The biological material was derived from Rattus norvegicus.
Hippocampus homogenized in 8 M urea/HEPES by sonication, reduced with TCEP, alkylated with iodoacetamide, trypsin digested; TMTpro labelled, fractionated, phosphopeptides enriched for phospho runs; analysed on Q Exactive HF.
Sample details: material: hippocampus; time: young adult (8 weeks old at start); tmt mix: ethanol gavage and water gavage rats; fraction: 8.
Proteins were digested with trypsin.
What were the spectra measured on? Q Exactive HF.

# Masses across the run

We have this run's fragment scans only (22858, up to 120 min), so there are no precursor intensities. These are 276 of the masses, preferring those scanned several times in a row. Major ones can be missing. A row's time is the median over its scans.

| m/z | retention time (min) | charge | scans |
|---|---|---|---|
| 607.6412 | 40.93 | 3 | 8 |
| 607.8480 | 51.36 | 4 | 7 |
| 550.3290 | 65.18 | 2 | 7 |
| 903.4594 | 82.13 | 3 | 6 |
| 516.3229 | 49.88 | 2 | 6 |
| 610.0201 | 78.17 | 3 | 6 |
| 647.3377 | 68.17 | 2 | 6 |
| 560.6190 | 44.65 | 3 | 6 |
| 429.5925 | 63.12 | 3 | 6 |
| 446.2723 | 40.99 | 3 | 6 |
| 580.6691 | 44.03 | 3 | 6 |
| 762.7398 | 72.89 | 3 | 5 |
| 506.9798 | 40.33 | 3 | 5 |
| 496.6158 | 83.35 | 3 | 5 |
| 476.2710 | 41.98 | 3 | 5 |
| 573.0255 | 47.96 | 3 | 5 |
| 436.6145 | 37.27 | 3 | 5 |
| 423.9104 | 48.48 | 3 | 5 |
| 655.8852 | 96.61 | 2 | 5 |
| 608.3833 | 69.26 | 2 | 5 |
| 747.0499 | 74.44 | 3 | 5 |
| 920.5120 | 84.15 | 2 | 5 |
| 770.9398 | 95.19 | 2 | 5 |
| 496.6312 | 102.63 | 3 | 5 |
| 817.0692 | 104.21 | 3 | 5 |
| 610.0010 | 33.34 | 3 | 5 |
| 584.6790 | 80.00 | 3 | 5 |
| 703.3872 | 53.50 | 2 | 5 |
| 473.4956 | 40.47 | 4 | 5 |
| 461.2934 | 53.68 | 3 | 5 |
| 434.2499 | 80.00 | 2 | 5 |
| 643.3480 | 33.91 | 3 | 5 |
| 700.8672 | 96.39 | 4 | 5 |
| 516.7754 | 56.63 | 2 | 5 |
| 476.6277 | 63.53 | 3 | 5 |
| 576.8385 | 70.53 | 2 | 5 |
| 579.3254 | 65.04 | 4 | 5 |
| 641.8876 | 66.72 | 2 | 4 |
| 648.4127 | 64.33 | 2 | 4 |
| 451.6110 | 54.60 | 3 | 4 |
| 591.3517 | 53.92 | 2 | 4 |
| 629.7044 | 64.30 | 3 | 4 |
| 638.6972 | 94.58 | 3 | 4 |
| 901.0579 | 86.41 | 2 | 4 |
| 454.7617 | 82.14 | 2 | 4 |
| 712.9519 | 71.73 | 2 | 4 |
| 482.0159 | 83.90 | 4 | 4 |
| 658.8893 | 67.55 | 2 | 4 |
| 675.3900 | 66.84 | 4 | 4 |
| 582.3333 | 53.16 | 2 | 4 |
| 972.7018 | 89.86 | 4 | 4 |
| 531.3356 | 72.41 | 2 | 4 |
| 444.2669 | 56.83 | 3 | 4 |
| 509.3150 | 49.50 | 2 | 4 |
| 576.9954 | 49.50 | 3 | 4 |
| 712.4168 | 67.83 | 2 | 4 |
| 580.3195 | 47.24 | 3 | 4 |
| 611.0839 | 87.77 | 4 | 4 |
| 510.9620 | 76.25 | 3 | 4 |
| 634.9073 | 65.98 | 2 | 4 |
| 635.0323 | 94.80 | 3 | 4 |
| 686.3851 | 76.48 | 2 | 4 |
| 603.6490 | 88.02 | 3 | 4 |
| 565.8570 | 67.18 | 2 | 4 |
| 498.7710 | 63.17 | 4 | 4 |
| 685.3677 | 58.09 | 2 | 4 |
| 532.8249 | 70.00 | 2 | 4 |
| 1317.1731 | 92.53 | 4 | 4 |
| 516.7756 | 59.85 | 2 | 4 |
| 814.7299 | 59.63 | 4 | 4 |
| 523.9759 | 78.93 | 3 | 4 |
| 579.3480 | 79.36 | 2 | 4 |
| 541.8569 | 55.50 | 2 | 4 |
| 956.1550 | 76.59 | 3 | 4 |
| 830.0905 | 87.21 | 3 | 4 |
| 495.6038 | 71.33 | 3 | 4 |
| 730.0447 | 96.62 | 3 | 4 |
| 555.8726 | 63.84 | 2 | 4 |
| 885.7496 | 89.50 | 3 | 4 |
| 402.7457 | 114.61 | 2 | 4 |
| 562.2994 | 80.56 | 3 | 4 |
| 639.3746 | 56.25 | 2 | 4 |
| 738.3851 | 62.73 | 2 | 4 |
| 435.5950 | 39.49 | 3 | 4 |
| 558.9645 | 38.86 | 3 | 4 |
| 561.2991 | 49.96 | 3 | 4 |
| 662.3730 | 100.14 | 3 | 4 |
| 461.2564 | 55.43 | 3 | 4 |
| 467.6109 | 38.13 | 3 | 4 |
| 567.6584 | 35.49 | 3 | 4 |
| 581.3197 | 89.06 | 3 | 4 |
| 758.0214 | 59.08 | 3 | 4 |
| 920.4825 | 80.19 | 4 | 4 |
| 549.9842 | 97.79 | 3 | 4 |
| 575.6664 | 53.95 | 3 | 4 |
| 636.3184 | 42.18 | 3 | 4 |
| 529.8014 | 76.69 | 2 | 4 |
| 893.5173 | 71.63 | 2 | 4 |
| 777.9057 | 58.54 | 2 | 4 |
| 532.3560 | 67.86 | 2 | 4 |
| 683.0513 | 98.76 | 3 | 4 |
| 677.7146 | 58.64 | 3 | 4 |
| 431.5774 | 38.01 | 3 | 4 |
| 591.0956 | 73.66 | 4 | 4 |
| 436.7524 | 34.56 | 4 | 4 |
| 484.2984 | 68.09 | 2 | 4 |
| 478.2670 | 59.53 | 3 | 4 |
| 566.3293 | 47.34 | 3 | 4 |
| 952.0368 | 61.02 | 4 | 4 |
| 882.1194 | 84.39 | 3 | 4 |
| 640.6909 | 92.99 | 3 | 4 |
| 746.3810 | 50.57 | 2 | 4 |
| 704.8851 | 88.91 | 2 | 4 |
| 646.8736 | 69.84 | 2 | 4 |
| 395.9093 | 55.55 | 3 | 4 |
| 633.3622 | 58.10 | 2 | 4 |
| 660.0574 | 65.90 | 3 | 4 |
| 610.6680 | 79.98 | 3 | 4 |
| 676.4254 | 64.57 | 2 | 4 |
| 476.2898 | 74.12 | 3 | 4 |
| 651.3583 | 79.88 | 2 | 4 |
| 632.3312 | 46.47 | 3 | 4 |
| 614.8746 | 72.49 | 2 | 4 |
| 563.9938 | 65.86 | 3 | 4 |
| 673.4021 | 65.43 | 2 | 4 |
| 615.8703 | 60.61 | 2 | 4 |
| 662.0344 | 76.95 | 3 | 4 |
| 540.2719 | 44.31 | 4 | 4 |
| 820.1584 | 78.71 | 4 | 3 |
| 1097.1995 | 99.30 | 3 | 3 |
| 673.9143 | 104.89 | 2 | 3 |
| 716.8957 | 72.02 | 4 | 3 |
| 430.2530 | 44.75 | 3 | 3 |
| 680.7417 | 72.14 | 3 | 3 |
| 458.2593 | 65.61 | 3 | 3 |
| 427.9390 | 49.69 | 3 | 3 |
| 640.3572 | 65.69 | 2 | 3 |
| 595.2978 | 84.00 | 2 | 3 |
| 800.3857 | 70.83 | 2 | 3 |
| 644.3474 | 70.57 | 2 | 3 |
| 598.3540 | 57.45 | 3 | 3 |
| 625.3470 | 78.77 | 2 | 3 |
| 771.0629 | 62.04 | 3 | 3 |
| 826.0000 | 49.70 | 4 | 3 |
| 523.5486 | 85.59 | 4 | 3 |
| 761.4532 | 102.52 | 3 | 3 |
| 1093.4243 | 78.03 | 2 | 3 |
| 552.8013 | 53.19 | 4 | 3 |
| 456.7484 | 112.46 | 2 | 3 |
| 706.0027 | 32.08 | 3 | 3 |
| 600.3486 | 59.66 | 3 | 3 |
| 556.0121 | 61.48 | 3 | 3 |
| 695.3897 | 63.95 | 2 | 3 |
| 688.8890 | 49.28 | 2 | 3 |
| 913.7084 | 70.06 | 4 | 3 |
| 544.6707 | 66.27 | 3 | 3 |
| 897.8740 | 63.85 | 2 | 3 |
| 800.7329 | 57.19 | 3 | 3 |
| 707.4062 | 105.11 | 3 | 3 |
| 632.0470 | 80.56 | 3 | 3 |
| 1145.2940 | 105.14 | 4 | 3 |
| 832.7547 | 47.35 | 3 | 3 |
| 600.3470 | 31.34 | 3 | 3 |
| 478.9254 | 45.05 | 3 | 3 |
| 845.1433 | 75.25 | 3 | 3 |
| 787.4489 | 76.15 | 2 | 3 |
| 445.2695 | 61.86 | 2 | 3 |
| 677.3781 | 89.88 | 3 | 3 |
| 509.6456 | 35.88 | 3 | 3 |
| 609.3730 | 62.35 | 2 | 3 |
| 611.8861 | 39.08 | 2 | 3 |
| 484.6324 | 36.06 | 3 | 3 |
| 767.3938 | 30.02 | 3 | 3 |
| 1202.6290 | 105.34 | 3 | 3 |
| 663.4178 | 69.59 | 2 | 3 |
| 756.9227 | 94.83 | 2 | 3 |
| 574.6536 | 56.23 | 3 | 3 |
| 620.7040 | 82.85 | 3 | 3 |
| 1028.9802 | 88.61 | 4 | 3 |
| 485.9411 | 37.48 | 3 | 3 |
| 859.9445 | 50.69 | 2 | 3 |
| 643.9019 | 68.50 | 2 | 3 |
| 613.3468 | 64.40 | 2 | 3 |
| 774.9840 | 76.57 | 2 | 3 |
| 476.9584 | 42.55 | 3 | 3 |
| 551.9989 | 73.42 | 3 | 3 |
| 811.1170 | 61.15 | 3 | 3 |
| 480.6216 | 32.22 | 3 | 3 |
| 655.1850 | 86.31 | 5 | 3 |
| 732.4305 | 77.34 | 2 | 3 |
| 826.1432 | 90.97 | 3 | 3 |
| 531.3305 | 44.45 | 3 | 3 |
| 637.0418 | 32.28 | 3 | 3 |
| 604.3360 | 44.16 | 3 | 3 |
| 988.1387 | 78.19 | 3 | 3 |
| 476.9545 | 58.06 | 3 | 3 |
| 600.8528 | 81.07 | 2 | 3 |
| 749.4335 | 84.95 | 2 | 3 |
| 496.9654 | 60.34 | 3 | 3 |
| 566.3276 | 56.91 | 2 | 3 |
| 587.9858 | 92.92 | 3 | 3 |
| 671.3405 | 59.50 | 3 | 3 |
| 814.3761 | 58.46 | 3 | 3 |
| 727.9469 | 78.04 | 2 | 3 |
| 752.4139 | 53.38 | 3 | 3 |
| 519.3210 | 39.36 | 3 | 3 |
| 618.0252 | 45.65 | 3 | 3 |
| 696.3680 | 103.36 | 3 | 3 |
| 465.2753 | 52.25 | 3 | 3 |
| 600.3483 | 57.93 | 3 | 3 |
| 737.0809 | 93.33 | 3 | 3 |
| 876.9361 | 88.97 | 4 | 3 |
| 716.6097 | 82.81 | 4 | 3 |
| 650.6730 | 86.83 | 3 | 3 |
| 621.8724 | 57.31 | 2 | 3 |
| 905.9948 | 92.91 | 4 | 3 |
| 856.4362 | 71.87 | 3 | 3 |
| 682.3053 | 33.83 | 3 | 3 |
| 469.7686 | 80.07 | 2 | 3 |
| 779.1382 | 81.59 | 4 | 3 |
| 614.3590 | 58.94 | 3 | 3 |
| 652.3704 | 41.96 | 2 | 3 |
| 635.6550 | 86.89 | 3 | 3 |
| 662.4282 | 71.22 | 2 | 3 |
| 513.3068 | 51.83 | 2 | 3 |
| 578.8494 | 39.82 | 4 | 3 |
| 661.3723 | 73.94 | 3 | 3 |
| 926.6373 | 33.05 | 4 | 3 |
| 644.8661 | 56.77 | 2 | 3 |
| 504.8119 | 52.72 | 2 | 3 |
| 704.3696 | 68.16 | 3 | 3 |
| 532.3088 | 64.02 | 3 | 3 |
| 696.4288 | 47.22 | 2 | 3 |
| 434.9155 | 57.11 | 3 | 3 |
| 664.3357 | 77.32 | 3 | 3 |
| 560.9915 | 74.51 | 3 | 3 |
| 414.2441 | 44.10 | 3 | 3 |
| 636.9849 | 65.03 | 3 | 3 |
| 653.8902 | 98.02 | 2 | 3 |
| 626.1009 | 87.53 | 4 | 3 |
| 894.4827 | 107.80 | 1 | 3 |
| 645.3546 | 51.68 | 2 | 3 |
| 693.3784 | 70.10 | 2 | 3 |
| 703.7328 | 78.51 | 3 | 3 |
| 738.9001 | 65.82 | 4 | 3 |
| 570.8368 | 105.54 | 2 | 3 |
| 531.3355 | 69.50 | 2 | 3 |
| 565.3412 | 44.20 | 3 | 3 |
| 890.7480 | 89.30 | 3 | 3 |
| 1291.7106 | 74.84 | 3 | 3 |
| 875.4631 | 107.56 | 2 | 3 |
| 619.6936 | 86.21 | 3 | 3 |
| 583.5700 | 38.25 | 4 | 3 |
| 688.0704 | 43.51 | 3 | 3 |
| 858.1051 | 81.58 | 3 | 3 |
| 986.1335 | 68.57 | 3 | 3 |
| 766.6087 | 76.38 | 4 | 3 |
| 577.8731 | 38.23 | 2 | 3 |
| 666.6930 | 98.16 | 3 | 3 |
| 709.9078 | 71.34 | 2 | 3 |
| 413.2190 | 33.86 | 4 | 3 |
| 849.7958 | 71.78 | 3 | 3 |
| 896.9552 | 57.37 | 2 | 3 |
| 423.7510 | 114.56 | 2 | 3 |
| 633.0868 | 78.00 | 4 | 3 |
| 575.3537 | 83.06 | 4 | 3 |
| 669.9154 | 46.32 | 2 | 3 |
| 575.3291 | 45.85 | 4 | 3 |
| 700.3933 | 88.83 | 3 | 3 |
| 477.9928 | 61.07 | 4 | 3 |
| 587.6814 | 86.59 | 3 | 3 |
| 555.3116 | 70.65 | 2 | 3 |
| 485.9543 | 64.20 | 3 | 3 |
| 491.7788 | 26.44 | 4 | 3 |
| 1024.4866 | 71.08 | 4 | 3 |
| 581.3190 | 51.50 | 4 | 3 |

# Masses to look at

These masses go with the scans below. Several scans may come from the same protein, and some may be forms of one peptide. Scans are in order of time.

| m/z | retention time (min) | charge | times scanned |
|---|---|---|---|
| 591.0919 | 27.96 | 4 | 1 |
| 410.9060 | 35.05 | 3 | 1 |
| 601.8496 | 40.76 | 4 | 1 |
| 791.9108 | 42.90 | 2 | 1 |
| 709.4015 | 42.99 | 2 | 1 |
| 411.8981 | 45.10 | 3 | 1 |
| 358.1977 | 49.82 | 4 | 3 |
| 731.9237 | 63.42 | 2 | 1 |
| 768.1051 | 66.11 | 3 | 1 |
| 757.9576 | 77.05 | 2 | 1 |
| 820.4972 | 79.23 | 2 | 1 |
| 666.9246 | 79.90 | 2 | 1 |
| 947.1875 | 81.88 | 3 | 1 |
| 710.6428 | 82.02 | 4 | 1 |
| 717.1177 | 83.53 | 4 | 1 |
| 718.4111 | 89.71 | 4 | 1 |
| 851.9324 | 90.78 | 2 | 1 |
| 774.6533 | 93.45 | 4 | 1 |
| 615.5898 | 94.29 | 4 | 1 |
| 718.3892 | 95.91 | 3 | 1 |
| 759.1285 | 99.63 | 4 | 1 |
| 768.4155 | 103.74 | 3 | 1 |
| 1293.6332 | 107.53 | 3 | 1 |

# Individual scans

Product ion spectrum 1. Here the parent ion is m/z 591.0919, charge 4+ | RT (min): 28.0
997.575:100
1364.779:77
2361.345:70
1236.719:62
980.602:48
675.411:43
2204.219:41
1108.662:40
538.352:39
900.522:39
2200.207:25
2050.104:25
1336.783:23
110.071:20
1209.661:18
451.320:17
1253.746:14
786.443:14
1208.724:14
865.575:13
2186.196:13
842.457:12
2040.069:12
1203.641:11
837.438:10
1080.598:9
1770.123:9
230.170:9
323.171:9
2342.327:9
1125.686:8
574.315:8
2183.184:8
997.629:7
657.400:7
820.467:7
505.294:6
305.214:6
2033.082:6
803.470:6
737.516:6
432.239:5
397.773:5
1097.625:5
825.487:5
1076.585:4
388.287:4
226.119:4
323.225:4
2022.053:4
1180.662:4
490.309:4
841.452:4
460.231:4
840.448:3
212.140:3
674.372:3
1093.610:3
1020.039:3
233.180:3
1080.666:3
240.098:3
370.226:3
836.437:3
Best candidate: [+304.2071]-K[+304.2071]GADQQQPPQHSK[+304.2071] - near certain
Protein: RING-type E3 ubiquitin transferase (Rc3h1, A0A8I5ZR20)
Assignments: y1 451.320 | y2 538.352 | y3 675.411 | y4 803.470 | y5 900.522 | y6 997.575 | b1 737.516 | b2^2+ 397.773 | b3 865.575 | b4 980.602 | b5 1108.662 | b6 1236.719 | b7 1364.779 | y3-H2O 657.400 | y4-NH3 786.443 | a5 1080.666 | a6 1208.724 | a7 1336.783 | precursor 2361.345 | int. QP 226.119 | int. QPP 323.171 | int. PPQH 460.231 | immonium H 110.071 | whole tag 305.214

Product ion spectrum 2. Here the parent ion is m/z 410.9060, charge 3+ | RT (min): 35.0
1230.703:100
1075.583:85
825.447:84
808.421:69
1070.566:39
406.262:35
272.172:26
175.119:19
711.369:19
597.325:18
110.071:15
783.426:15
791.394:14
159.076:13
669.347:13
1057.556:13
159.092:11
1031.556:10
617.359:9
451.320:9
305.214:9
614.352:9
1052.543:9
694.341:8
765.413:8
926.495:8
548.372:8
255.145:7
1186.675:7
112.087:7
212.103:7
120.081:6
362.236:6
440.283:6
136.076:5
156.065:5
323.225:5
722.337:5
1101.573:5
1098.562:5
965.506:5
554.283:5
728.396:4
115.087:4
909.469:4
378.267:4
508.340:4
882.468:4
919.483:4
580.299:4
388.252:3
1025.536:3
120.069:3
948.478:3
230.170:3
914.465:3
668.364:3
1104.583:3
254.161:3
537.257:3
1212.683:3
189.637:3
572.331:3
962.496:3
Best candidate: [+304.2071]-TPNWRPR - near certain
Protein: Solute carrier family 12 member 5 (Slc12a5, Q63633) (or a close relative)
Assignments: y1 175.119 | y2 272.172 | y4 614.352 | y5 728.396 | y6 825.447 | b1 406.262 | b3 617.359 | y2-H2O 254.161 | y2-NH3 255.145 | y4-NH3 597.325 | y5-NH3 711.369 | y6-NH3 808.421 | a1 378.267 | precursor 1230.703 | int. PNWR 554.283 | immonium R-NH3 112.087 | immonium W 159.092 | whole tag 305.214

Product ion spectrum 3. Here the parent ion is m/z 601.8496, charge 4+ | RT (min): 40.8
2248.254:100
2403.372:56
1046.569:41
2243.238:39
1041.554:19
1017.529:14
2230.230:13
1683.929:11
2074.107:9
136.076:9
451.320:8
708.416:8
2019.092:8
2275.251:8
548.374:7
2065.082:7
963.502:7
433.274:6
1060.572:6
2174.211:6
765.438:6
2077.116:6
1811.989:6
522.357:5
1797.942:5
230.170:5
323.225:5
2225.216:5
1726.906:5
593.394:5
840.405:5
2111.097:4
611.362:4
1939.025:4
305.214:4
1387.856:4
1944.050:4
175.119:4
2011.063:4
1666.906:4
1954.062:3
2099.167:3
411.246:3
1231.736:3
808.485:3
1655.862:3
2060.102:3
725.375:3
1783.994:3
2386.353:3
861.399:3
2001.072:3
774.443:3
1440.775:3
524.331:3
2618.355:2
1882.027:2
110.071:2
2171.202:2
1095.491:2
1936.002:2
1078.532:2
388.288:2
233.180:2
Best candidate: [+304.2071]-SRPEQDK[+304.2071]FSQAAK[+304.2071] - very likely
Protein: Dynactin subunit 2 (Dctn2, Q6AYH5)
Assignments: y1 451.320 | y2 522.357 | y3 593.394 | y5 808.485 | y7 1387.856 | b4 774.443 | b6 1017.529 | b9 1683.929 | b10 1811.989 | b12 1954.062 | b9-NH3 1666.906 | a10 1783.994 | whole tag 305.214

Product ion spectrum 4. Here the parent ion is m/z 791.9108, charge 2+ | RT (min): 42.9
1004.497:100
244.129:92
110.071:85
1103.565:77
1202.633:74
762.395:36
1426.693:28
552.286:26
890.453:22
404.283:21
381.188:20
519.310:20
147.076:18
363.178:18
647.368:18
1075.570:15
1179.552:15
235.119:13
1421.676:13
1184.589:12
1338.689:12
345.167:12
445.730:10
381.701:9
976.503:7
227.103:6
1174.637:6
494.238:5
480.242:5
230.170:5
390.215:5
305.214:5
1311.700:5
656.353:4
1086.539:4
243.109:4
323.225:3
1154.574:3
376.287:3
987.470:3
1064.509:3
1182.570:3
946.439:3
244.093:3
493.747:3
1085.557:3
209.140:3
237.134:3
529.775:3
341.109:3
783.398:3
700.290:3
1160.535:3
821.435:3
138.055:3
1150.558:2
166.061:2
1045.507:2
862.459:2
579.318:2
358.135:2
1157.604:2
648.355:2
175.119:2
Best candidate: [+304.2071]-VDQDQNVVHPQ - near certain
Protein: Solute carrier family 12 member 5 (Slc12a5, Q63633)
Assignments: y1 147.076 | y2 244.129 | y3 381.188 | y9 1064.509 | b1 404.283 | b2 519.310 | b3 647.368 | b4 762.395 | b5 890.453 | b6 1004.497 | b7 1103.565 | b8 1202.633 | y2-NH3 227.103 | y3-H2O 363.178 | b6-NH3 987.470 | b7-H2O 1085.557 | b7-NH3 1086.539 | a1 376.287 | a5 862.459 | a6 976.503 | a7 1075.570 | a8 1174.637 | precursor-NH3^2+ 783.398 | int. VH-CO 209.140 | int. HP 235.119 | int. VH 237.134 | int. QN 243.109 | int. DQ 244.093 | int. DQN 358.135 | immonium H 110.071 | whole tag 305.214

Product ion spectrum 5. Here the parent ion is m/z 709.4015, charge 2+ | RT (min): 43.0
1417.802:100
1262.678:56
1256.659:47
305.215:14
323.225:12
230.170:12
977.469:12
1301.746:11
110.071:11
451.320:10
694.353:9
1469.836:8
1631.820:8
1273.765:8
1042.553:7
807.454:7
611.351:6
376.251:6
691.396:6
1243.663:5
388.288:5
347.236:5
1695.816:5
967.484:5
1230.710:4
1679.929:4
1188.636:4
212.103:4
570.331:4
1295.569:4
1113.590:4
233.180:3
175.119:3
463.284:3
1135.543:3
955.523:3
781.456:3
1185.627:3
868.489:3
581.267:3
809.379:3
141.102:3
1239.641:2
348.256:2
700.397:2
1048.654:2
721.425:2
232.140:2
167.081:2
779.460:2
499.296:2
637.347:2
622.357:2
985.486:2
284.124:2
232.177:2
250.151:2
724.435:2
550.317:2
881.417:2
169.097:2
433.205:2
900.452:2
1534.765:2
Best candidate: [+304.2071]-ASSSGLC[+57.0215]K[+304.2071] - very likely
Protein: A-kinase anchor protein SPHKAP (Sphkap, P0C6C0)
Assignments: y1 451.320 | y2 611.351 | y3 724.435 | y4 781.456 | y5 868.489 | y6 955.523 | y7 1042.553 | b1 376.251 | b2 463.284 | b3 550.317 | b4 637.347 | b6 807.454 | b7 967.484 | a1 348.256 | a6 779.460 | precursor-H2O^2+ 700.397 | precursor 1417.802 | whole tag 305.215

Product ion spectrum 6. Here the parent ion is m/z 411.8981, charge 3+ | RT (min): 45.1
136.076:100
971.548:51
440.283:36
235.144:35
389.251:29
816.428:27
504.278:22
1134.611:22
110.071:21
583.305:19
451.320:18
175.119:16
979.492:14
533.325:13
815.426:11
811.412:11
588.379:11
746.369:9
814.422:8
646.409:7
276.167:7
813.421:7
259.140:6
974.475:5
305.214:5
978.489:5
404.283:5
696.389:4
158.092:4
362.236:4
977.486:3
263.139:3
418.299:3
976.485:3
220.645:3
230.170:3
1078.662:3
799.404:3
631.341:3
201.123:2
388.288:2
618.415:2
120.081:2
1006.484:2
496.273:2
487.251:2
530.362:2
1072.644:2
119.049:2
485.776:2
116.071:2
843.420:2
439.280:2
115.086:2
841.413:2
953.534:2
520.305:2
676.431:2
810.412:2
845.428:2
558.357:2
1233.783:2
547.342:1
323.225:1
Best candidate: [+304.2071]-VYYDLTR - near certain
Protein: 2-oxoglutarate dehydrogenase complex component E1 (Ogdh, Q5XI78)
Assignments: y1 175.119 | y2 276.167 | y3 389.251 | y4 504.278 | b1 404.283 | y1-NH3 158.092 | y2-NH3 259.140 | y4-NH3 487.251 | immonium Y 136.076 | whole tag 305.214

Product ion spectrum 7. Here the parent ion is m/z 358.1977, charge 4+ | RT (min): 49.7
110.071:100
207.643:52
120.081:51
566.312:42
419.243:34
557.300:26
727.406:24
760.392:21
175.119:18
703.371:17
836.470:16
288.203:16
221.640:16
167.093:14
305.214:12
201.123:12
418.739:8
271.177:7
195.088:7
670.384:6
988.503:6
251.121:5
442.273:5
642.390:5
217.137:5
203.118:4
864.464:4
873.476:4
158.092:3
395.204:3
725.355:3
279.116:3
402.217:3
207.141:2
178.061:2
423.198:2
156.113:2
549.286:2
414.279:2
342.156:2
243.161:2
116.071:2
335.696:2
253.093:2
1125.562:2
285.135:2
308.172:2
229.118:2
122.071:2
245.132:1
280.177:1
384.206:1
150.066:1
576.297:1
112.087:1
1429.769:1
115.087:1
Best candidate: [+304.2071]-HDLGHFMLR - near certain
Protein: Flavin reductase (NADPH) (Blvrb, A0A8I5ZUN1)
Assignments: y1 175.119 | y2 288.203 | y3 419.243 | y4 566.312 | y5 703.371 | y6 760.392 | y7 873.476 | y8 988.503 | b1 442.273 | b1^2+ 221.640 | b2 557.300 | b3 670.384 | b3^2+ 335.696 | b4 727.406 | b5 864.464 | y1-NH3 158.092 | y2-NH3 271.177 | y3-NH3 402.217 | y4-NH3 549.286 | a1 414.279 | a3 642.390 | a5 836.470 | precursor 1429.769 | int. GH-CO 167.093 | int. GH 195.088 | int. DL-CO 201.123 | int. ML-CO 217.137 | int. DL 229.118 | int. ML 245.132 | int. FM-CO 251.121 | int. FM 279.116 | int. HF 285.135 | int. LGH 308.172 | int. GHF 342.156 | int. DLGH 423.198 | immonium H 110.071 | immonium R-NH3 112.087 | immonium F 120.081 | whole tag 305.214

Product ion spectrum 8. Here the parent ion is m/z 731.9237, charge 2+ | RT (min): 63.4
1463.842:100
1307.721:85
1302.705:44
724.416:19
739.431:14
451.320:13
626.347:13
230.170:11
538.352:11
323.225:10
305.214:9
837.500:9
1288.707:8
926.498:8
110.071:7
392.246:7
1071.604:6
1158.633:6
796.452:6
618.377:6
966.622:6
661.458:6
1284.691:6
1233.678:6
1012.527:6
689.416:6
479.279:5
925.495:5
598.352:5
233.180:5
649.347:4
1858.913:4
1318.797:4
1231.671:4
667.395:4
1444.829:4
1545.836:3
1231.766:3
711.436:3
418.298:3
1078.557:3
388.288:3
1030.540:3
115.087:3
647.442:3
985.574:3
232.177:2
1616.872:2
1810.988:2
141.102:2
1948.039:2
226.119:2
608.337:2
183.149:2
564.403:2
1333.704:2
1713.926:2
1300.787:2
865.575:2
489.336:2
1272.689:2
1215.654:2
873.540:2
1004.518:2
Best candidate: [+304.2071]-SSFLGESK[+304.2071] - near certain
Protein: Vacuolar protein sorting 13 homolog A (Vps13a, A0A8I6A4A2)
Assignments: y1 451.320 | y2 538.352 | y3 667.395 | y4 724.416 | y5 837.500 | y7 1071.604 | b1 392.246 | b2 479.279 | b3 626.347 | b4 739.431 | b5 796.452 | b6 925.495 | b7 1012.527 | b3-H2O 608.337 | a3 598.352 | a4 711.436 | whole tag 305.214

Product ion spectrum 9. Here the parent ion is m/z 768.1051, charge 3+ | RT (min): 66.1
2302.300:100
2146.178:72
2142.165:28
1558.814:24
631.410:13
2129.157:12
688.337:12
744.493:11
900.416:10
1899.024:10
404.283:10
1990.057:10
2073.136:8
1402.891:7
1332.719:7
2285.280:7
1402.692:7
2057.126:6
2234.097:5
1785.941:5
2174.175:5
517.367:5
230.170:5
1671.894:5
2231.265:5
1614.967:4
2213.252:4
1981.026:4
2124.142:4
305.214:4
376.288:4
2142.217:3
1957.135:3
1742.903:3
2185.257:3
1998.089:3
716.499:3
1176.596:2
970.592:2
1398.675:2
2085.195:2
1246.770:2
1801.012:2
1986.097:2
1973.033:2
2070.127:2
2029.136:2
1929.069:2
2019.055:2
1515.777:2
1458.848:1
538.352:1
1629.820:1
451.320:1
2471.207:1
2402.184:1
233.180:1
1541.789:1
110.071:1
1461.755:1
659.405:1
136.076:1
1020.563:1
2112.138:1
Best candidate: [+304.2071]-VLNLPEK[+304.2071]PDRGEQGAA - near certain
Protein: Kelch repeat and BTB domain containing 11 (Kbtbd11, D4A5J1)
Assignments: y7 688.337 | y9 900.416 | y10 1332.719 | y11 1461.755 | y12 1558.814 | y13 1671.894 | y14 1785.941 | y15 1899.024 | b1 404.283 | b2 517.367 | b3 631.410 | b4 744.493 | b6 970.592 | b7 1402.891 | b9 1614.967 | b12 1957.135 | b13 2085.195 | b14 2142.217 | b15 2213.252 | y12-NH3 1541.789 | a1 376.288 | a4 716.499 | a15 2185.257 | precursor 2302.300 | int. PEK[+304.2071] 659.405 | whole tag 305.214

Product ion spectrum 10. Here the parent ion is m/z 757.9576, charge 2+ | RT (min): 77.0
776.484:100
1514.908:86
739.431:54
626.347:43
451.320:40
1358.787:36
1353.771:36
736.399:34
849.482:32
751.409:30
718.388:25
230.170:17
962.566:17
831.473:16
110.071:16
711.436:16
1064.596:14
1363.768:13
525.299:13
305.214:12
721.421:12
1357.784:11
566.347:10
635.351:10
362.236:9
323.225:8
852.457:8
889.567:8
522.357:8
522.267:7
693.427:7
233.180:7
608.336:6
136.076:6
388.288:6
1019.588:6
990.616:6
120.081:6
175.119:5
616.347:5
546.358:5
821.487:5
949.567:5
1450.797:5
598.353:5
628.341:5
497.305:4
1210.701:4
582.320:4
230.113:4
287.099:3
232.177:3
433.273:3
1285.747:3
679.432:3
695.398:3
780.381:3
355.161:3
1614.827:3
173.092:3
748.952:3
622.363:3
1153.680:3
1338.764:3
Best candidate: [+304.2071]-GYTIPLDK[+304.2071] - near certain
Protein: SNW domain-containing protein 1 (Snw1, D4A8G7)
Assignments: y1 451.320 | y2 566.347 | y3 679.432 | y4 776.484 | y5 889.567 | y6 990.616 | y7 1153.680 | b1 362.236 | b2 525.299 | b3 626.347 | b4 739.431 | b6 949.567 | b7 1064.596 | b3-H2O 608.336 | b4-H2O 721.421 | a2 497.305 | a3 598.353 | a4 711.436 | precursor-H2O^2+ 748.952 | precursor 1514.908 | immonium Y 136.076 | whole tag 305.214

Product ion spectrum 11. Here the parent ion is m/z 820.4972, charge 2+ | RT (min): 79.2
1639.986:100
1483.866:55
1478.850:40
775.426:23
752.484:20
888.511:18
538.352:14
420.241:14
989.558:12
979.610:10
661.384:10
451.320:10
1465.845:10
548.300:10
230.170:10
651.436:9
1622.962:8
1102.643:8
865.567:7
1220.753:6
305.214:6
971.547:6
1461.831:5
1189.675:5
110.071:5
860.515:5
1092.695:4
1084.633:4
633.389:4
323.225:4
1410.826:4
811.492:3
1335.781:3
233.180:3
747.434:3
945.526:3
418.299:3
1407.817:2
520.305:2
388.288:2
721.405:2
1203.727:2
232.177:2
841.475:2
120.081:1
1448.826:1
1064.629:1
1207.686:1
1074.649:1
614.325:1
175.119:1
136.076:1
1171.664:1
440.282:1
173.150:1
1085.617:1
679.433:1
Best candidate: [+304.2071]-DQLNITLSK[+304.2071] - near certain
Protein: Vacuolar protein sorting 13 homolog A (Vps13a, A0A8I6A4A2)
Assignments: y1 451.320 | y2 538.352 | y3 651.436 | y4 752.484 | y5 865.567 | y6 979.610 | y7 1092.695 | y8 1220.753 | b1 420.241 | b2 548.300 | b3 661.384 | b4 775.426 | b5 888.511 | b6 989.558 | b7 1102.643 | b8 1189.675 | y8-NH3 1203.727 | b6-H2O 971.547 | b7-H2O 1084.633 | b7-NH3 1085.617 | b8-H2O 1171.664 | a2 520.305 | a3 633.389 | a4 747.434 | a5 860.515 | a7 1074.649 | precursor-H2O^2+ 811.492 | precursor 1639.986 | whole tag 305.214

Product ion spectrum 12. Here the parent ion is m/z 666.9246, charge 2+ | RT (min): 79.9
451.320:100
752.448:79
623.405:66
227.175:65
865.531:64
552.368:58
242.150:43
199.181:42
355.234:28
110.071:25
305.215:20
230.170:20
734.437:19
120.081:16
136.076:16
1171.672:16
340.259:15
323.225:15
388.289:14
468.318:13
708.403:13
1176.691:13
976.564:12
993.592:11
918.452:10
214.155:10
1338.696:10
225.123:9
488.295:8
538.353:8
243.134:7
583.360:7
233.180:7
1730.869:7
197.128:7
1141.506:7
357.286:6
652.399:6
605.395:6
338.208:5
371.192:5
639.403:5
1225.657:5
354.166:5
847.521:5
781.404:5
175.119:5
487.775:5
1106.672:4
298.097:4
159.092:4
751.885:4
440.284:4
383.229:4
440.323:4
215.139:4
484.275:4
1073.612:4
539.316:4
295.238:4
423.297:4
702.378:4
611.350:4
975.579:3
Best candidate: LLLQLEATK[+304.2071] - near certain
Protein: Dynactin subunit 2 (Dctn2, Q6AYH5)
Assignments: y1 451.320 | y2 552.368 | y3 623.405 | y4 752.448 | y5 865.531 | y6 993.592 | y7 1106.672 | b2 227.175 | b3 340.259 | b4 468.318 | y3-H2O 605.395 | y4-H2O 734.437 | y5-H2O 847.521 | y6-H2O 975.579 | y6-NH3 976.564 | y6-H2O^2+ 488.295 | a2 199.181 | a4 440.323 | int. LQ-CO 214.155 | int. LE-CO 215.139 | int. LE-H2O 225.123 | int. LQ 242.150 | int. LE 243.134 | int. LLQ 355.234 | int. QLE 371.192 | int. LQLE 484.275 | whole tag 305.215

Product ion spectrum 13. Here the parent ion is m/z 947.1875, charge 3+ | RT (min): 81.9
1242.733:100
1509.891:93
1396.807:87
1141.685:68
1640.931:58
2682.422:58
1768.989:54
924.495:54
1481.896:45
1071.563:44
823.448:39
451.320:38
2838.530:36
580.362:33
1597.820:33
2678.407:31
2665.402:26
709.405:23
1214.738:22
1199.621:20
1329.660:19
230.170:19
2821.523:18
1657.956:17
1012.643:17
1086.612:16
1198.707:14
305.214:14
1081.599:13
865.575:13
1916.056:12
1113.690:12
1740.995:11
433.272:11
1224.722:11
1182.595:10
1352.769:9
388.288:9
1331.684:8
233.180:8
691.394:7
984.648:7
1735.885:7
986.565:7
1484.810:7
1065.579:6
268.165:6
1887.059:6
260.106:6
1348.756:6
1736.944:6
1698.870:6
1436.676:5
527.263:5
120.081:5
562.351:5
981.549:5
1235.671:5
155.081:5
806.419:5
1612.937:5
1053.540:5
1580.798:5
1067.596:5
Best candidate: [+304.2071]-QK[+304.2071]FETPGIMQFTNEEK[+304.2071] - near certain
Protein: 2-oxoglutarate dehydrogenase complex component E1 (Ogdh, Q5XI78)
Assignments: y1 451.320 | y2 580.362 | y3 709.405 | y4 823.448 | y5 924.495 | y6 1071.563 | y7 1199.621 | y11 1597.820 | y12 1698.870 | b1 433.272 | b2 865.575 | b3 1012.643 | b4 1141.685 | b5 1242.733 | b7 1396.807 | b8 1509.891 | b9 1640.931 | b10 1768.989 | b11 1916.056 | y2-H2O 562.351 | y3-H2O 691.394 | y4-NH3 806.419 | y7-NH3 1182.595 | y11-NH3 1580.798 | b5-H2O 1224.722 | a3 984.648 | a4 1113.690 | a5 1214.738 | a8 1481.896 | a9 1612.937 | a10 1740.995 | int. PG 155.081 | int. MQ 260.106 | int. PGI 268.165 | int. PGIMQ 527.263 | immonium F 120.081 | whole tag 305.214

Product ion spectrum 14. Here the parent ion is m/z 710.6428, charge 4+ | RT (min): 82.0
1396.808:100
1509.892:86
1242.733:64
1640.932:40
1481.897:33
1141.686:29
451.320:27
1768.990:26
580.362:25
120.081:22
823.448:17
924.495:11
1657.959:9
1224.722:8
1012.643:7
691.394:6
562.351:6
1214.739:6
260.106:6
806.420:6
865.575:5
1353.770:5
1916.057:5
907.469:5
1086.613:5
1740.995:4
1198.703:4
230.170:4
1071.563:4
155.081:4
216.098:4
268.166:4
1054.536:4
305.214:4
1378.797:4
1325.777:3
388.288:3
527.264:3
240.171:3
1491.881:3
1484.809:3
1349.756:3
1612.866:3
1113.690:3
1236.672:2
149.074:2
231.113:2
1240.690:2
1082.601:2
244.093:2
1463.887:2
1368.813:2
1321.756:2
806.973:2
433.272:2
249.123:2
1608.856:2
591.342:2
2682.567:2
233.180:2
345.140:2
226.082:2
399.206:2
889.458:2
The same neutral mass as scan 13, at another charge and at about the same time. Shared peaks include scan 13's b9, b10, b11, y1, y2, y4, y5 and y6.
Best candidate: [+304.2071]-QK[+304.2071]FETPGIMQFTNEEK[+304.2071] - near certain
Protein: 2-oxoglutarate dehydrogenase complex component E1 (Ogdh, Q5XI78)
Assignments: y1 451.320 | y2 580.362 | y4 823.448 | y5 924.495 | y6 1071.563 | b1 433.272 | b2 865.575 | b3 1012.643 | b4 1141.686 | b5 1242.733 | b7 1396.808 | b8 1509.892 | b9 1640.932 | b10 1768.990 | b11 1916.057 | y2-H2O 562.351 | y3-H2O 691.394 | y4-NH3 806.420 | y5-NH3 907.469 | y6-NH3 1054.536 | b5-H2O 1224.722 | b7-H2O 1378.797 | b8-H2O 1491.881 | a4 1113.690 | a5 1214.739 | a7 1368.813 | a8 1481.897 | a10 1740.995 | int. PG 155.081 | int. TN 216.098 | int. NE-H2O 226.082 | int. FT-H2O 231.113 | int. NE 244.093 | int. FT 249.123 | int. MQ 260.106 | int. PGI 268.166 | int. TNE 345.140 | int. PGIM 399.206 | int. PGIMQ 527.264 | immonium F 120.081 | whole tag 305.214

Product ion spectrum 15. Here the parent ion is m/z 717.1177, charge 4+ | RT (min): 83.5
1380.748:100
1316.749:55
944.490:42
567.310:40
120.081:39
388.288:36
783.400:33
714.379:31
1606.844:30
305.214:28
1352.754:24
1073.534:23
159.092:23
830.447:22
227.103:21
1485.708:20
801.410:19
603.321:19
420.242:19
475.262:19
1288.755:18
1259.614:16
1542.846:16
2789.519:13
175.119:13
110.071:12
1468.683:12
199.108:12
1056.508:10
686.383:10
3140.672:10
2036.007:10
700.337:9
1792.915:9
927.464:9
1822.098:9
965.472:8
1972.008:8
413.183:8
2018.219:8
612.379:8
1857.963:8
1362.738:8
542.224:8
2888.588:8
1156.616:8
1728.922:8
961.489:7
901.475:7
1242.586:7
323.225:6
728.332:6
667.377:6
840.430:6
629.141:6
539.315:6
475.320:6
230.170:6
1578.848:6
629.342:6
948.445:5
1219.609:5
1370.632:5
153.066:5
Best candidate: [+304.2071]-DFFSM[+15.9949]K[+304.2071]PEWENLNQSNVR - near certain
Protein: Solute carrier family 12 member 5 (Slc12a5, Q63633)
Assignments: y1 175.119 | y4 475.262 | y5 603.321 | y7 830.447 | y8 944.490 | y9 1073.534 | y10 1259.614 | y12 1485.708 | b1 420.242 | b2 567.310 | b3 714.379 | b4 801.410 | b5 948.445 | b6 1380.748 | b8 1606.844 | b9 1792.915 | b10^2+ 961.489 | b11 2036.007 | y6-NH3 700.337 | y8-NH3 927.464 | y9-NH3 1056.508 | y10-NH3 1242.586 | y12-NH3 1468.683 | b4-H2O 783.400 | b6-CH4SO 1316.749 | b6-H2O 1362.738 | b8-CH4SO 1542.846 | b9-CH4SO 1728.922 | b10-CH4SO 1857.963 | b11-CH4SO 1972.008 | a2 539.315 | a3 686.383 | a6 1352.754 | a8 1578.848 | int. PE-CO 199.108 | int. PE 227.103 | int. PEW 413.183 | int. PEWE 542.224 | int. SM[+15.9949]K[+304.2071] 667.377 | immonium F 120.081 | immonium W 159.092 | whole tag 305.214

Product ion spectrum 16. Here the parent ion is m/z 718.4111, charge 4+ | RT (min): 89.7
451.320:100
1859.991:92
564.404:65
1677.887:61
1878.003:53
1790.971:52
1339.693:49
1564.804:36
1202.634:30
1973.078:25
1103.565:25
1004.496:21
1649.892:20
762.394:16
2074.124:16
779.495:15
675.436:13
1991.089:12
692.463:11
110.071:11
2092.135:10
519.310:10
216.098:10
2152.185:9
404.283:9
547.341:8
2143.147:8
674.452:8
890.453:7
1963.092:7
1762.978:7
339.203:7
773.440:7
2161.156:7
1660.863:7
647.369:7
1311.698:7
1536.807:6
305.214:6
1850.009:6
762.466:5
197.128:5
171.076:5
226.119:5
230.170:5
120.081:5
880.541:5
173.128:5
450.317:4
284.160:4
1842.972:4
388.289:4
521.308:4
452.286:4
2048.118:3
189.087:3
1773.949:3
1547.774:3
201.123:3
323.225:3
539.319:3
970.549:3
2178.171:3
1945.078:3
Compared with scan 4, the neutral mass is about 1287.81 Da heavier. Recurring here: scan 4's b1, b2, b3, b4, b5, b6, b7 and b8.
Best candidate: [+304.2071]-VDQDQNVVHPQLLSLTSQLK[+304.2071] - near certain
Protein: Solute carrier family 12 member 5 (Slc12a5, Q63633)
Assignments: y1 451.320 | y2 564.404 | y3 692.463 | y4 779.495 | y5 880.541 | b1 404.283 | b2 519.310 | b3 647.369 | b4 762.394 | b5 890.453 | b6 1004.496 | b7 1103.565 | b8 1202.634 | b9 1339.693 | b11 1564.804 | b12 1677.887 | b13 1790.971 | b14 1878.003 | b15 1991.089 | b16 2092.135 | y3-H2O 674.452 | y3-NH3 675.436 | y4-NH3 762.466 | b11-NH3 1547.774 | b12-NH3 1660.863 | b13-NH3 1773.949 | b14-H2O 1859.991 | b15-H2O 1973.078 | b16-H2O 2074.124 | b17-H2O 2161.156 | a9 1311.698 | a11 1536.807 | a12 1649.892 | a13 1762.978 | a14 1850.009 | a15 1963.092 | int. TS-H2O 171.076 | int. LS-CO 173.128 | int. TS 189.087 | int. LS 201.123 | int. SQ 216.098 | int. PQ 226.119 | int. PQL 339.203 | int. PQLL 452.286 | int. PQLLS 539.319 | immonium H 110.071 | whole tag 305.214

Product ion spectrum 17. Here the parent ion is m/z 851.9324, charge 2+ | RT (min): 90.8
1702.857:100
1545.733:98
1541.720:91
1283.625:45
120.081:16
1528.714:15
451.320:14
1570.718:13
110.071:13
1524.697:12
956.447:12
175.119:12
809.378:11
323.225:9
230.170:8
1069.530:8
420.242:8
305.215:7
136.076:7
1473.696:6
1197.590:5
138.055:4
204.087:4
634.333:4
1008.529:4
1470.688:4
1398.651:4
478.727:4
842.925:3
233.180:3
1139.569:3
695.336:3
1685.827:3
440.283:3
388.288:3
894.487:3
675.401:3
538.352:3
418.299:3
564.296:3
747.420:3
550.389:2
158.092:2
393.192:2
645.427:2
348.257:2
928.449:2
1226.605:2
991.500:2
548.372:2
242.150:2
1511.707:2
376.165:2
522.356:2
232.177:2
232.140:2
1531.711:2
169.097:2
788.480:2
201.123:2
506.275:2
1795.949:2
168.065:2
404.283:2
Best candidate: [+304.2071]-DGSMNFIQLSMR - near certain
Protein: Vacuolar protein sorting 13 homolog A (Vps13a, A0A8I6A4A2)
Assignments: y1 175.119 | y3 393.192 | y4 506.275 | y5 634.333 | y6 747.420 | y7 894.487 | y8 1008.529 | y9 1139.569 | y10 1226.605 | y11 1283.625 | b1 420.242 | b3 564.296 | b4 695.336 | b5 809.378 | b6 956.447 | b7 1069.530 | b8 1197.590 | y1-NH3 158.092 | y3-NH3 376.165 | y8-NH3 991.500 | b11-NH3 1511.707 | a6 928.449 | precursor-H2O^2+ 842.925 | precursor 1702.857 | immonium F 120.081 | whole tag 305.215

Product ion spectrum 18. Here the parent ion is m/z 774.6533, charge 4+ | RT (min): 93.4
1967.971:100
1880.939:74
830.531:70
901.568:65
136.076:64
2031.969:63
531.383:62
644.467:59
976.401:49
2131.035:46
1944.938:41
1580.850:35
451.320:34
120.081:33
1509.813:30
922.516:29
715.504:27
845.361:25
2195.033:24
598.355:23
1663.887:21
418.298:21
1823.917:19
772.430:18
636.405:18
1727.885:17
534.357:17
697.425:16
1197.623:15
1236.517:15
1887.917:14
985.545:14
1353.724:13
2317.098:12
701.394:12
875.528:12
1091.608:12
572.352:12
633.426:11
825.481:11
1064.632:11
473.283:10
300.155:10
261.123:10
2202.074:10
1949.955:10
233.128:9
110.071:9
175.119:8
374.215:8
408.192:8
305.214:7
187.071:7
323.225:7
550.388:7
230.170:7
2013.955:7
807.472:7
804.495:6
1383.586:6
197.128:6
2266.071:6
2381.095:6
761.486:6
Best candidate: [+304.2071]-LLLADAYSGC[+57.0215]M[+15.9949]AGVRPDNVAEVVAGAR - near certain
Protein: Kelch repeat and BTB domain containing 11 (Kbtbd11, D4A5J1)
Assignments: y1 175.119 | y4 374.215 | y5 473.283 | y6 572.352 | y7 701.394 | y8 772.430 | y10 985.545 | y12 1197.623 | y13 1353.724 | y15 1509.813 | y16 1580.850 | y17 1727.885 | y18 1887.917 | y19 1944.938 | y20 2031.969 | y21 2195.033 | y22 2266.071 | y23 2381.095 | b1 418.298 | b2 531.383 | b3 644.467 | b4 715.504 | b5 830.531 | b6 901.568 | b7 1064.632 | y17-CH4SO 1663.887 | y18-CH4SO 1823.917 | y19-CH4SO 1880.939 | y20-CH4SO 1967.971 | y20-H2O 2013.955 | y21-CH4SO 2131.035 | y22-CH4SO 2202.074 | y23-CH4SO 2317.098 | int. AD 187.071 | int. LAD 300.155 | immonium Y 136.076 | whole tag 305.214

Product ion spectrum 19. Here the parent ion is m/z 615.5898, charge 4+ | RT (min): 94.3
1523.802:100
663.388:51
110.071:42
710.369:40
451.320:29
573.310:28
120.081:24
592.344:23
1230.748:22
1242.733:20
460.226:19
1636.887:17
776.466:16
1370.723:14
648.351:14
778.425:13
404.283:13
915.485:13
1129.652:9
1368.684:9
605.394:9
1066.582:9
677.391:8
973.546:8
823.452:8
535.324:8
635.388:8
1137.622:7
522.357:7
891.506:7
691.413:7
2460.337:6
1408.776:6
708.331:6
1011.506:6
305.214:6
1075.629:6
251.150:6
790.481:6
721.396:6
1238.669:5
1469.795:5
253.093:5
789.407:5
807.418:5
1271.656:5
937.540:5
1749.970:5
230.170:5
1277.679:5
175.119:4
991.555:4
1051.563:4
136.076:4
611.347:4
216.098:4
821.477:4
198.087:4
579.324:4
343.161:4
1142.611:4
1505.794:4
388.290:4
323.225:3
Best candidate: [+304.2071]-RTDFLEATGLDLLHLGNNR - near certain
Protein: SLIT and NTRK-like family, member 5 (Slitrk5, M0R9U3)
Assignments: y1 175.119 | y4 460.226 | y5 573.310 | y6 710.369 | y7 823.452 | y9 1051.563 | b3 677.391 | b5 937.540 | b6 1066.582 | b7 1137.622 | b8 1238.669 | b9^2+ 648.351 | b10 1408.776 | b11 1523.802 | b12 1636.887 | b13 1749.970 | b9-H2O 1277.679 | b11-H2O 1505.794 | b15-H2O^2+ 991.555 | int. LH 251.150 | immonium H 110.071 | immonium F 120.081 | whole tag 305.214

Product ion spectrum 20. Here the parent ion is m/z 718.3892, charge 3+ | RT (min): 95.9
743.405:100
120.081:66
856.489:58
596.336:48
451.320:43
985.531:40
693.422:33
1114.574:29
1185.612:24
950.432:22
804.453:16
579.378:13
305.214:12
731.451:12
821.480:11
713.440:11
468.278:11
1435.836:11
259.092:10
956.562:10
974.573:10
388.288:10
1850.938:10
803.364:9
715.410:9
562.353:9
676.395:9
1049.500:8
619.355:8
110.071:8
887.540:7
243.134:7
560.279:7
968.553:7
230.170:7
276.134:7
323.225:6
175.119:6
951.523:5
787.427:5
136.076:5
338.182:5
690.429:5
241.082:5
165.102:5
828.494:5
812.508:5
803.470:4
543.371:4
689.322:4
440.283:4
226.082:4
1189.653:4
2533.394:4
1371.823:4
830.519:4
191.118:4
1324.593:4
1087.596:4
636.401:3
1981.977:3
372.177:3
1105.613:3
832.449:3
Best candidate: [+304.2071]-YQFLEEAFQNQK[+304.2071] - likely or [+304.2071]-YQFIEEAFQNQK[+304.2071] - long shot
Leucine and isoleucine cannot be told apart here.
Protein: Tripartite motif-containing 33 (Trim33, A0ABK0M0K4)
Assignments for the leading candidate: y1 451.320 | y2 579.378 | y3 693.422 | y4 821.480 | y5 968.553 | b1 468.278 | b2 596.336 | b3 743.405 | b4 856.489 | b5 985.531 | b6 1114.574 | b7 1185.612 | y2-NH3 562.353 | y3-NH3 676.395 | y4-H2O 803.470 | y4-NH3 804.453 | y5-NH3 951.523 | a1 440.283 | a3 715.410 | a4 828.494 | int. EE-H2O 241.082 | int. LE 243.134 | int. EE 259.092 | int. QF 276.134 | int. LEE 372.177 | immonium F 120.081 | immonium Y 136.076 | whole tag 305.214

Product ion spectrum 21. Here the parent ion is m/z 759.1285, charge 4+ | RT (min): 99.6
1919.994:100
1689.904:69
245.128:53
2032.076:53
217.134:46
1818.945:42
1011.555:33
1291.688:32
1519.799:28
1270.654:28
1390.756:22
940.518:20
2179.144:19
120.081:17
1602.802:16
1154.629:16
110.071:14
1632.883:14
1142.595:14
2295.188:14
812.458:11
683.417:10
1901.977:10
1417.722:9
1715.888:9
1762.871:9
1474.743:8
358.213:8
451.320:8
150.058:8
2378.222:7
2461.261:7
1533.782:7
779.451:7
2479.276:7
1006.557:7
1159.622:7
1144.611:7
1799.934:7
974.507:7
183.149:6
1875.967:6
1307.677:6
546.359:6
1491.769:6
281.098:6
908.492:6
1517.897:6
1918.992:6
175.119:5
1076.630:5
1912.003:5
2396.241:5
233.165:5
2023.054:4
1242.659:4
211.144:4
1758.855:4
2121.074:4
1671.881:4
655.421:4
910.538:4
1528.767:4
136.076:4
Best candidate: [+304.2071]-QLHEQAMQFGQLLTHLDTTQQMM - near certain
Protein: Dynactin subunit 2 (Dctn2, Q6AYH5)
Assignments: y1 150.058 | y2 281.098 | b2 546.359 | b3 683.417 | b4 812.458 | b5 940.518 | b6 1011.555 | b7 1142.595 | b8 1270.654 | b9 1417.722 | b10 1474.743 | b11 1602.802 | b12 1715.888 | b17 2295.188 | b18 2396.241 | b14-H2O 1912.003 | b18-H2O 2378.222 | b19-H2O 2479.276 | a3 655.421 | a8 1242.659 | immonium H 110.071 | immonium F 120.081

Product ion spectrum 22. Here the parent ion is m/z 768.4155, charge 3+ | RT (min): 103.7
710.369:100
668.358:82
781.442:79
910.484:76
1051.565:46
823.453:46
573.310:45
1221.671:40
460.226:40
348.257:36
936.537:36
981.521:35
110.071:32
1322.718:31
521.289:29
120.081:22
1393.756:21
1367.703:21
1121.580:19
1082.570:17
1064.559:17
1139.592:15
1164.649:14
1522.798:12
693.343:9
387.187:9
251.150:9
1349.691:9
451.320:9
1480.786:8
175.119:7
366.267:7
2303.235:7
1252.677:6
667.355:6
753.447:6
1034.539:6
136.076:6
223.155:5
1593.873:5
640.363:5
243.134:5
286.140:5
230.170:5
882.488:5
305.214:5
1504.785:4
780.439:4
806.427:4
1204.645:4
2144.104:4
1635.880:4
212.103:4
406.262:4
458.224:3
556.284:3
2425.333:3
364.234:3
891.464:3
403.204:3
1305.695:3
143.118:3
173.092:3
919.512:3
Relative to scan 19, the neutral mass is about 156.11 Da lighter. The peaks in common include scan 19's y1, y4, y5, y6, y7 and y9. Shifted by that mass: that scan's b3 to 521.289 (b2 here), b5 to 781.442 (b4 here), b6 to 910.484 (b5 here), b7 to 981.521 (b6 here), b8 to 1082.570 (b7 here).
Best candidate: [+304.2071]-TDFLEATGLDLLHLGNNR - near certain
Protein: SLIT and NTRK-like family, member 5 (Slitrk5, M0R9U3)
Assignments: y1 175.119 | y3 403.204 | y4 460.226 | y5 573.310 | y6 710.369 | y7 823.453 | y8 936.537 | y9 1051.565 | y10 1164.649 | y11 1221.671 | y12 1322.718 | y13 1393.756 | y14 1522.798 | y15 1635.880 | b1 406.262 | b2 521.289 | b3 668.358 | b4 781.442 | b5 910.484 | b6 981.521 | b7 1082.570 | b8 1139.592 | b9 1252.677 | b10 1367.703 | b11 1480.786 | b12 1593.873 | y5-NH3 556.284 | y6-NH3 693.343 | y7-NH3 806.427 | y8-NH3 919.512 | y9-NH3 1034.539 | y11-NH3 1204.645 | y12-NH3 1305.695 | y14-H2O 1504.785 | b7-H2O 1064.559 | b8-H2O 1121.580 | b10-H2O 1349.691 | a3 640.363 | a4 753.447 | a5 882.488 | precursor 2303.235 | int. AT 173.092 | int. LH-CO 223.155 | int. LE 243.134 | int. LH 251.150 | int. GLD 286.140 | int. LLH 364.234 | int. TGLD 387.187 | immonium H 110.071 | immonium F 120.081 | whole tag 305.214

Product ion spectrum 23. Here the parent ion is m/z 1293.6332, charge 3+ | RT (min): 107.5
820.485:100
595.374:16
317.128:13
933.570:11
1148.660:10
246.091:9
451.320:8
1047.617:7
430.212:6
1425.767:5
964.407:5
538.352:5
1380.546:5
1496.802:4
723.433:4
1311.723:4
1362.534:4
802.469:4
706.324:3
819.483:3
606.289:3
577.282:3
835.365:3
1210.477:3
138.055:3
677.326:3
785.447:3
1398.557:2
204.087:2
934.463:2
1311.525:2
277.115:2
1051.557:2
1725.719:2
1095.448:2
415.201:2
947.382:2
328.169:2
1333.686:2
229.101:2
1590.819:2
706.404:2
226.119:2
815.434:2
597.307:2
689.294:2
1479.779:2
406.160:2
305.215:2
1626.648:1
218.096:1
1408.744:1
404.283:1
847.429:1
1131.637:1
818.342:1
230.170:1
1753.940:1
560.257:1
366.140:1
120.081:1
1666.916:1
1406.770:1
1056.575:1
Best candidate: NMALFEEEMDTSPMVSSLLSGLANYTNLPQGSK[+304.2071] - near certain
Protein: Solute carrier family 12 member 5 (Slc12a5, Q63633)
Assignments: y1 451.320 | y2 538.352 | y3 595.374 | y4 723.433 | y5 820.485 | y6 933.570 | y7 1047.617 | y8 1148.660 | y9 1311.723 | y10 1425.767 | y11 1496.802 | y13 1666.916 | y14 1753.940 | b2 246.091 | b3 317.128 | b4 430.212 | b5 577.282 | b6 706.324 | b7 835.365 | b8 964.407 | b9 1095.448 | b10 1210.477 | b11 1311.525 | b12 1398.557 | b14 1626.648 | b15 1725.719 | y4-NH3 706.404 | y5-H2O 802.469 | y8-NH3 1131.637 | y10-NH3 1408.744 | y11-NH3 1479.779 | b5-NH3 560.257 | b6-NH3 689.294 | b7-NH3 818.342 | b8-NH3 947.382 | b12-H2O 1380.546 | a2 218.096 | int. PQ 226.119 | int. PM 229.101 | int. PMV 328.169 | int. FEE 406.160 | int. SPMV 415.201 | immonium F 120.081 | whole tag 305.215

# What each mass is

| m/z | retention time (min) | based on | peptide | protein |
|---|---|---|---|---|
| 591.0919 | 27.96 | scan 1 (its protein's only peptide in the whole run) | [+304.2071]-K[+304.2071]GADQQQPPQHSK[+304.2071] | Rc3h1 (rests on one peptide) |
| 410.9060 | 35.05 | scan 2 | [+304.2071]-TPNWRPR | Slc12a5 (or a close relative) |
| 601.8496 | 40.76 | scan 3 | [+304.2071]-SRPEQDK[+304.2071]FSQAAK[+304.2071] | Dctn2 |
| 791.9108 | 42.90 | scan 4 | [+304.2071]-VDQDQNVVHPQ | Slc12a5 |
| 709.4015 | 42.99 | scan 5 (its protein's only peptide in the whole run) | [+304.2071]-ASSSGLC[+57.0215]K[+304.2071] | Sphkap (rests on one peptide) |
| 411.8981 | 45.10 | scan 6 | [+304.2071]-VYYDLTR | Ogdh |
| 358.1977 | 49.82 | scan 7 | [+304.2071]-HDLGHFMLR | Blvrb |
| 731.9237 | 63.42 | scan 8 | [+304.2071]-SSFLGESK[+304.2071] | Vps13a |
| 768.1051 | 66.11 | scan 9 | [+304.2071]-VLNLPEK[+304.2071]PDRGEQGAA | Kbtbd11 |
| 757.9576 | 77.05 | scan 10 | [+304.2071]-GYTIPLDK[+304.2071] | Snw1 |
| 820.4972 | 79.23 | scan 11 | [+304.2071]-DQLNITLSK[+304.2071] | Vps13a |
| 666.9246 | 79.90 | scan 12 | LLLQLEATK[+304.2071] | Dctn2 |
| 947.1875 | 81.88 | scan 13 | [+304.2071]-QK[+304.2071]FETPGIMQFTNEEK[+304.2071] | Ogdh |
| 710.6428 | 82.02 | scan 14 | [+304.2071]-QK[+304.2071]FETPGIMQFTNEEK[+304.2071] | Ogdh |
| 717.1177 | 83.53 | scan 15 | [+304.2071]-DFFSM[+15.9949]K[+304.2071]PEWENLNQSNVR | Slc12a5 |
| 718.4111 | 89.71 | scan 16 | [+304.2071]-VDQDQNVVHPQLLSLTSQLK[+304.2071] | Slc12a5 |
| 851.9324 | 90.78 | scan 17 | [+304.2071]-DGSMNFIQLSMR | Vps13a |
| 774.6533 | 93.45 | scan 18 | [+304.2071]-LLLADAYSGC[+57.0215]M[+15.9949]AGVRPDNVAEVVAGAR | Kbtbd11 |
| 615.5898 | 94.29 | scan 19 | [+304.2071]-RTDFLEATGLDLLHLGNNR | Slitrk5 |
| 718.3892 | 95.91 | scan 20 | [+304.2071]-YQFLEEAFQNQK[+304.2071] (I or L uncertain) | Trim33 |
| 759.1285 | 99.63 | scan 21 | [+304.2071]-QLHEQAMQFGQLLTHLDTTQQMM | Dctn2 |
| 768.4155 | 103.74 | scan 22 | [+304.2071]-TDFLEATGLDLLHLGNNR | Slitrk5 |
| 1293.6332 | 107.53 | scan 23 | NMALFEEEMDTSPMVSSLLSGLANYTNLPQGSK[+304.2071] | Slc12a5 |

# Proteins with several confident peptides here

- Scans 2, 4, 15, 16 and 23: 5 peptides of Solute carrier family 12 member 5 (Slc12a5, Q63633). These scans cover residues 67-99, 607-613, 703-722 and 1054-1071 of its 1139 residues. 1 of the peptides could also come from a close relative.
- Scans 3, 12 and 21: 3 peptides of Dynactin subunit 2 (Dctn2, Q6AYH5). These scans cover residues 177-185, 212-224 and 339-361 of its 402 residues.
- Scans 6, 13 and 14: 2 peptides of 2-oxoglutarate dehydrogenase complex component E1 (Ogdh, Q5XI78). These scans cover residues 236-251 and 908-914 of its 1023 residues.
- Scans 8, 11 and 17: 3 peptides of Vacuolar protein sorting 13 homolog A (Vps13a, A0A8I6A4A2). These scans cover residues 869-880, 1742-1749 and 1832-1840 of its 3167 residues.
- Scans 9 and 18: 2 peptides of Kelch repeat and BTB domain containing 11 (Kbtbd11, D4A5J1). These scans cover residues 192-218 and 618-633 of its 633 residues.
- Scans 19 and 22: 2 peptides of SLIT and NTRK-like family, member 5 (Slitrk5, M0R9U3). These scans cover residues 426-444 of its 958 residues.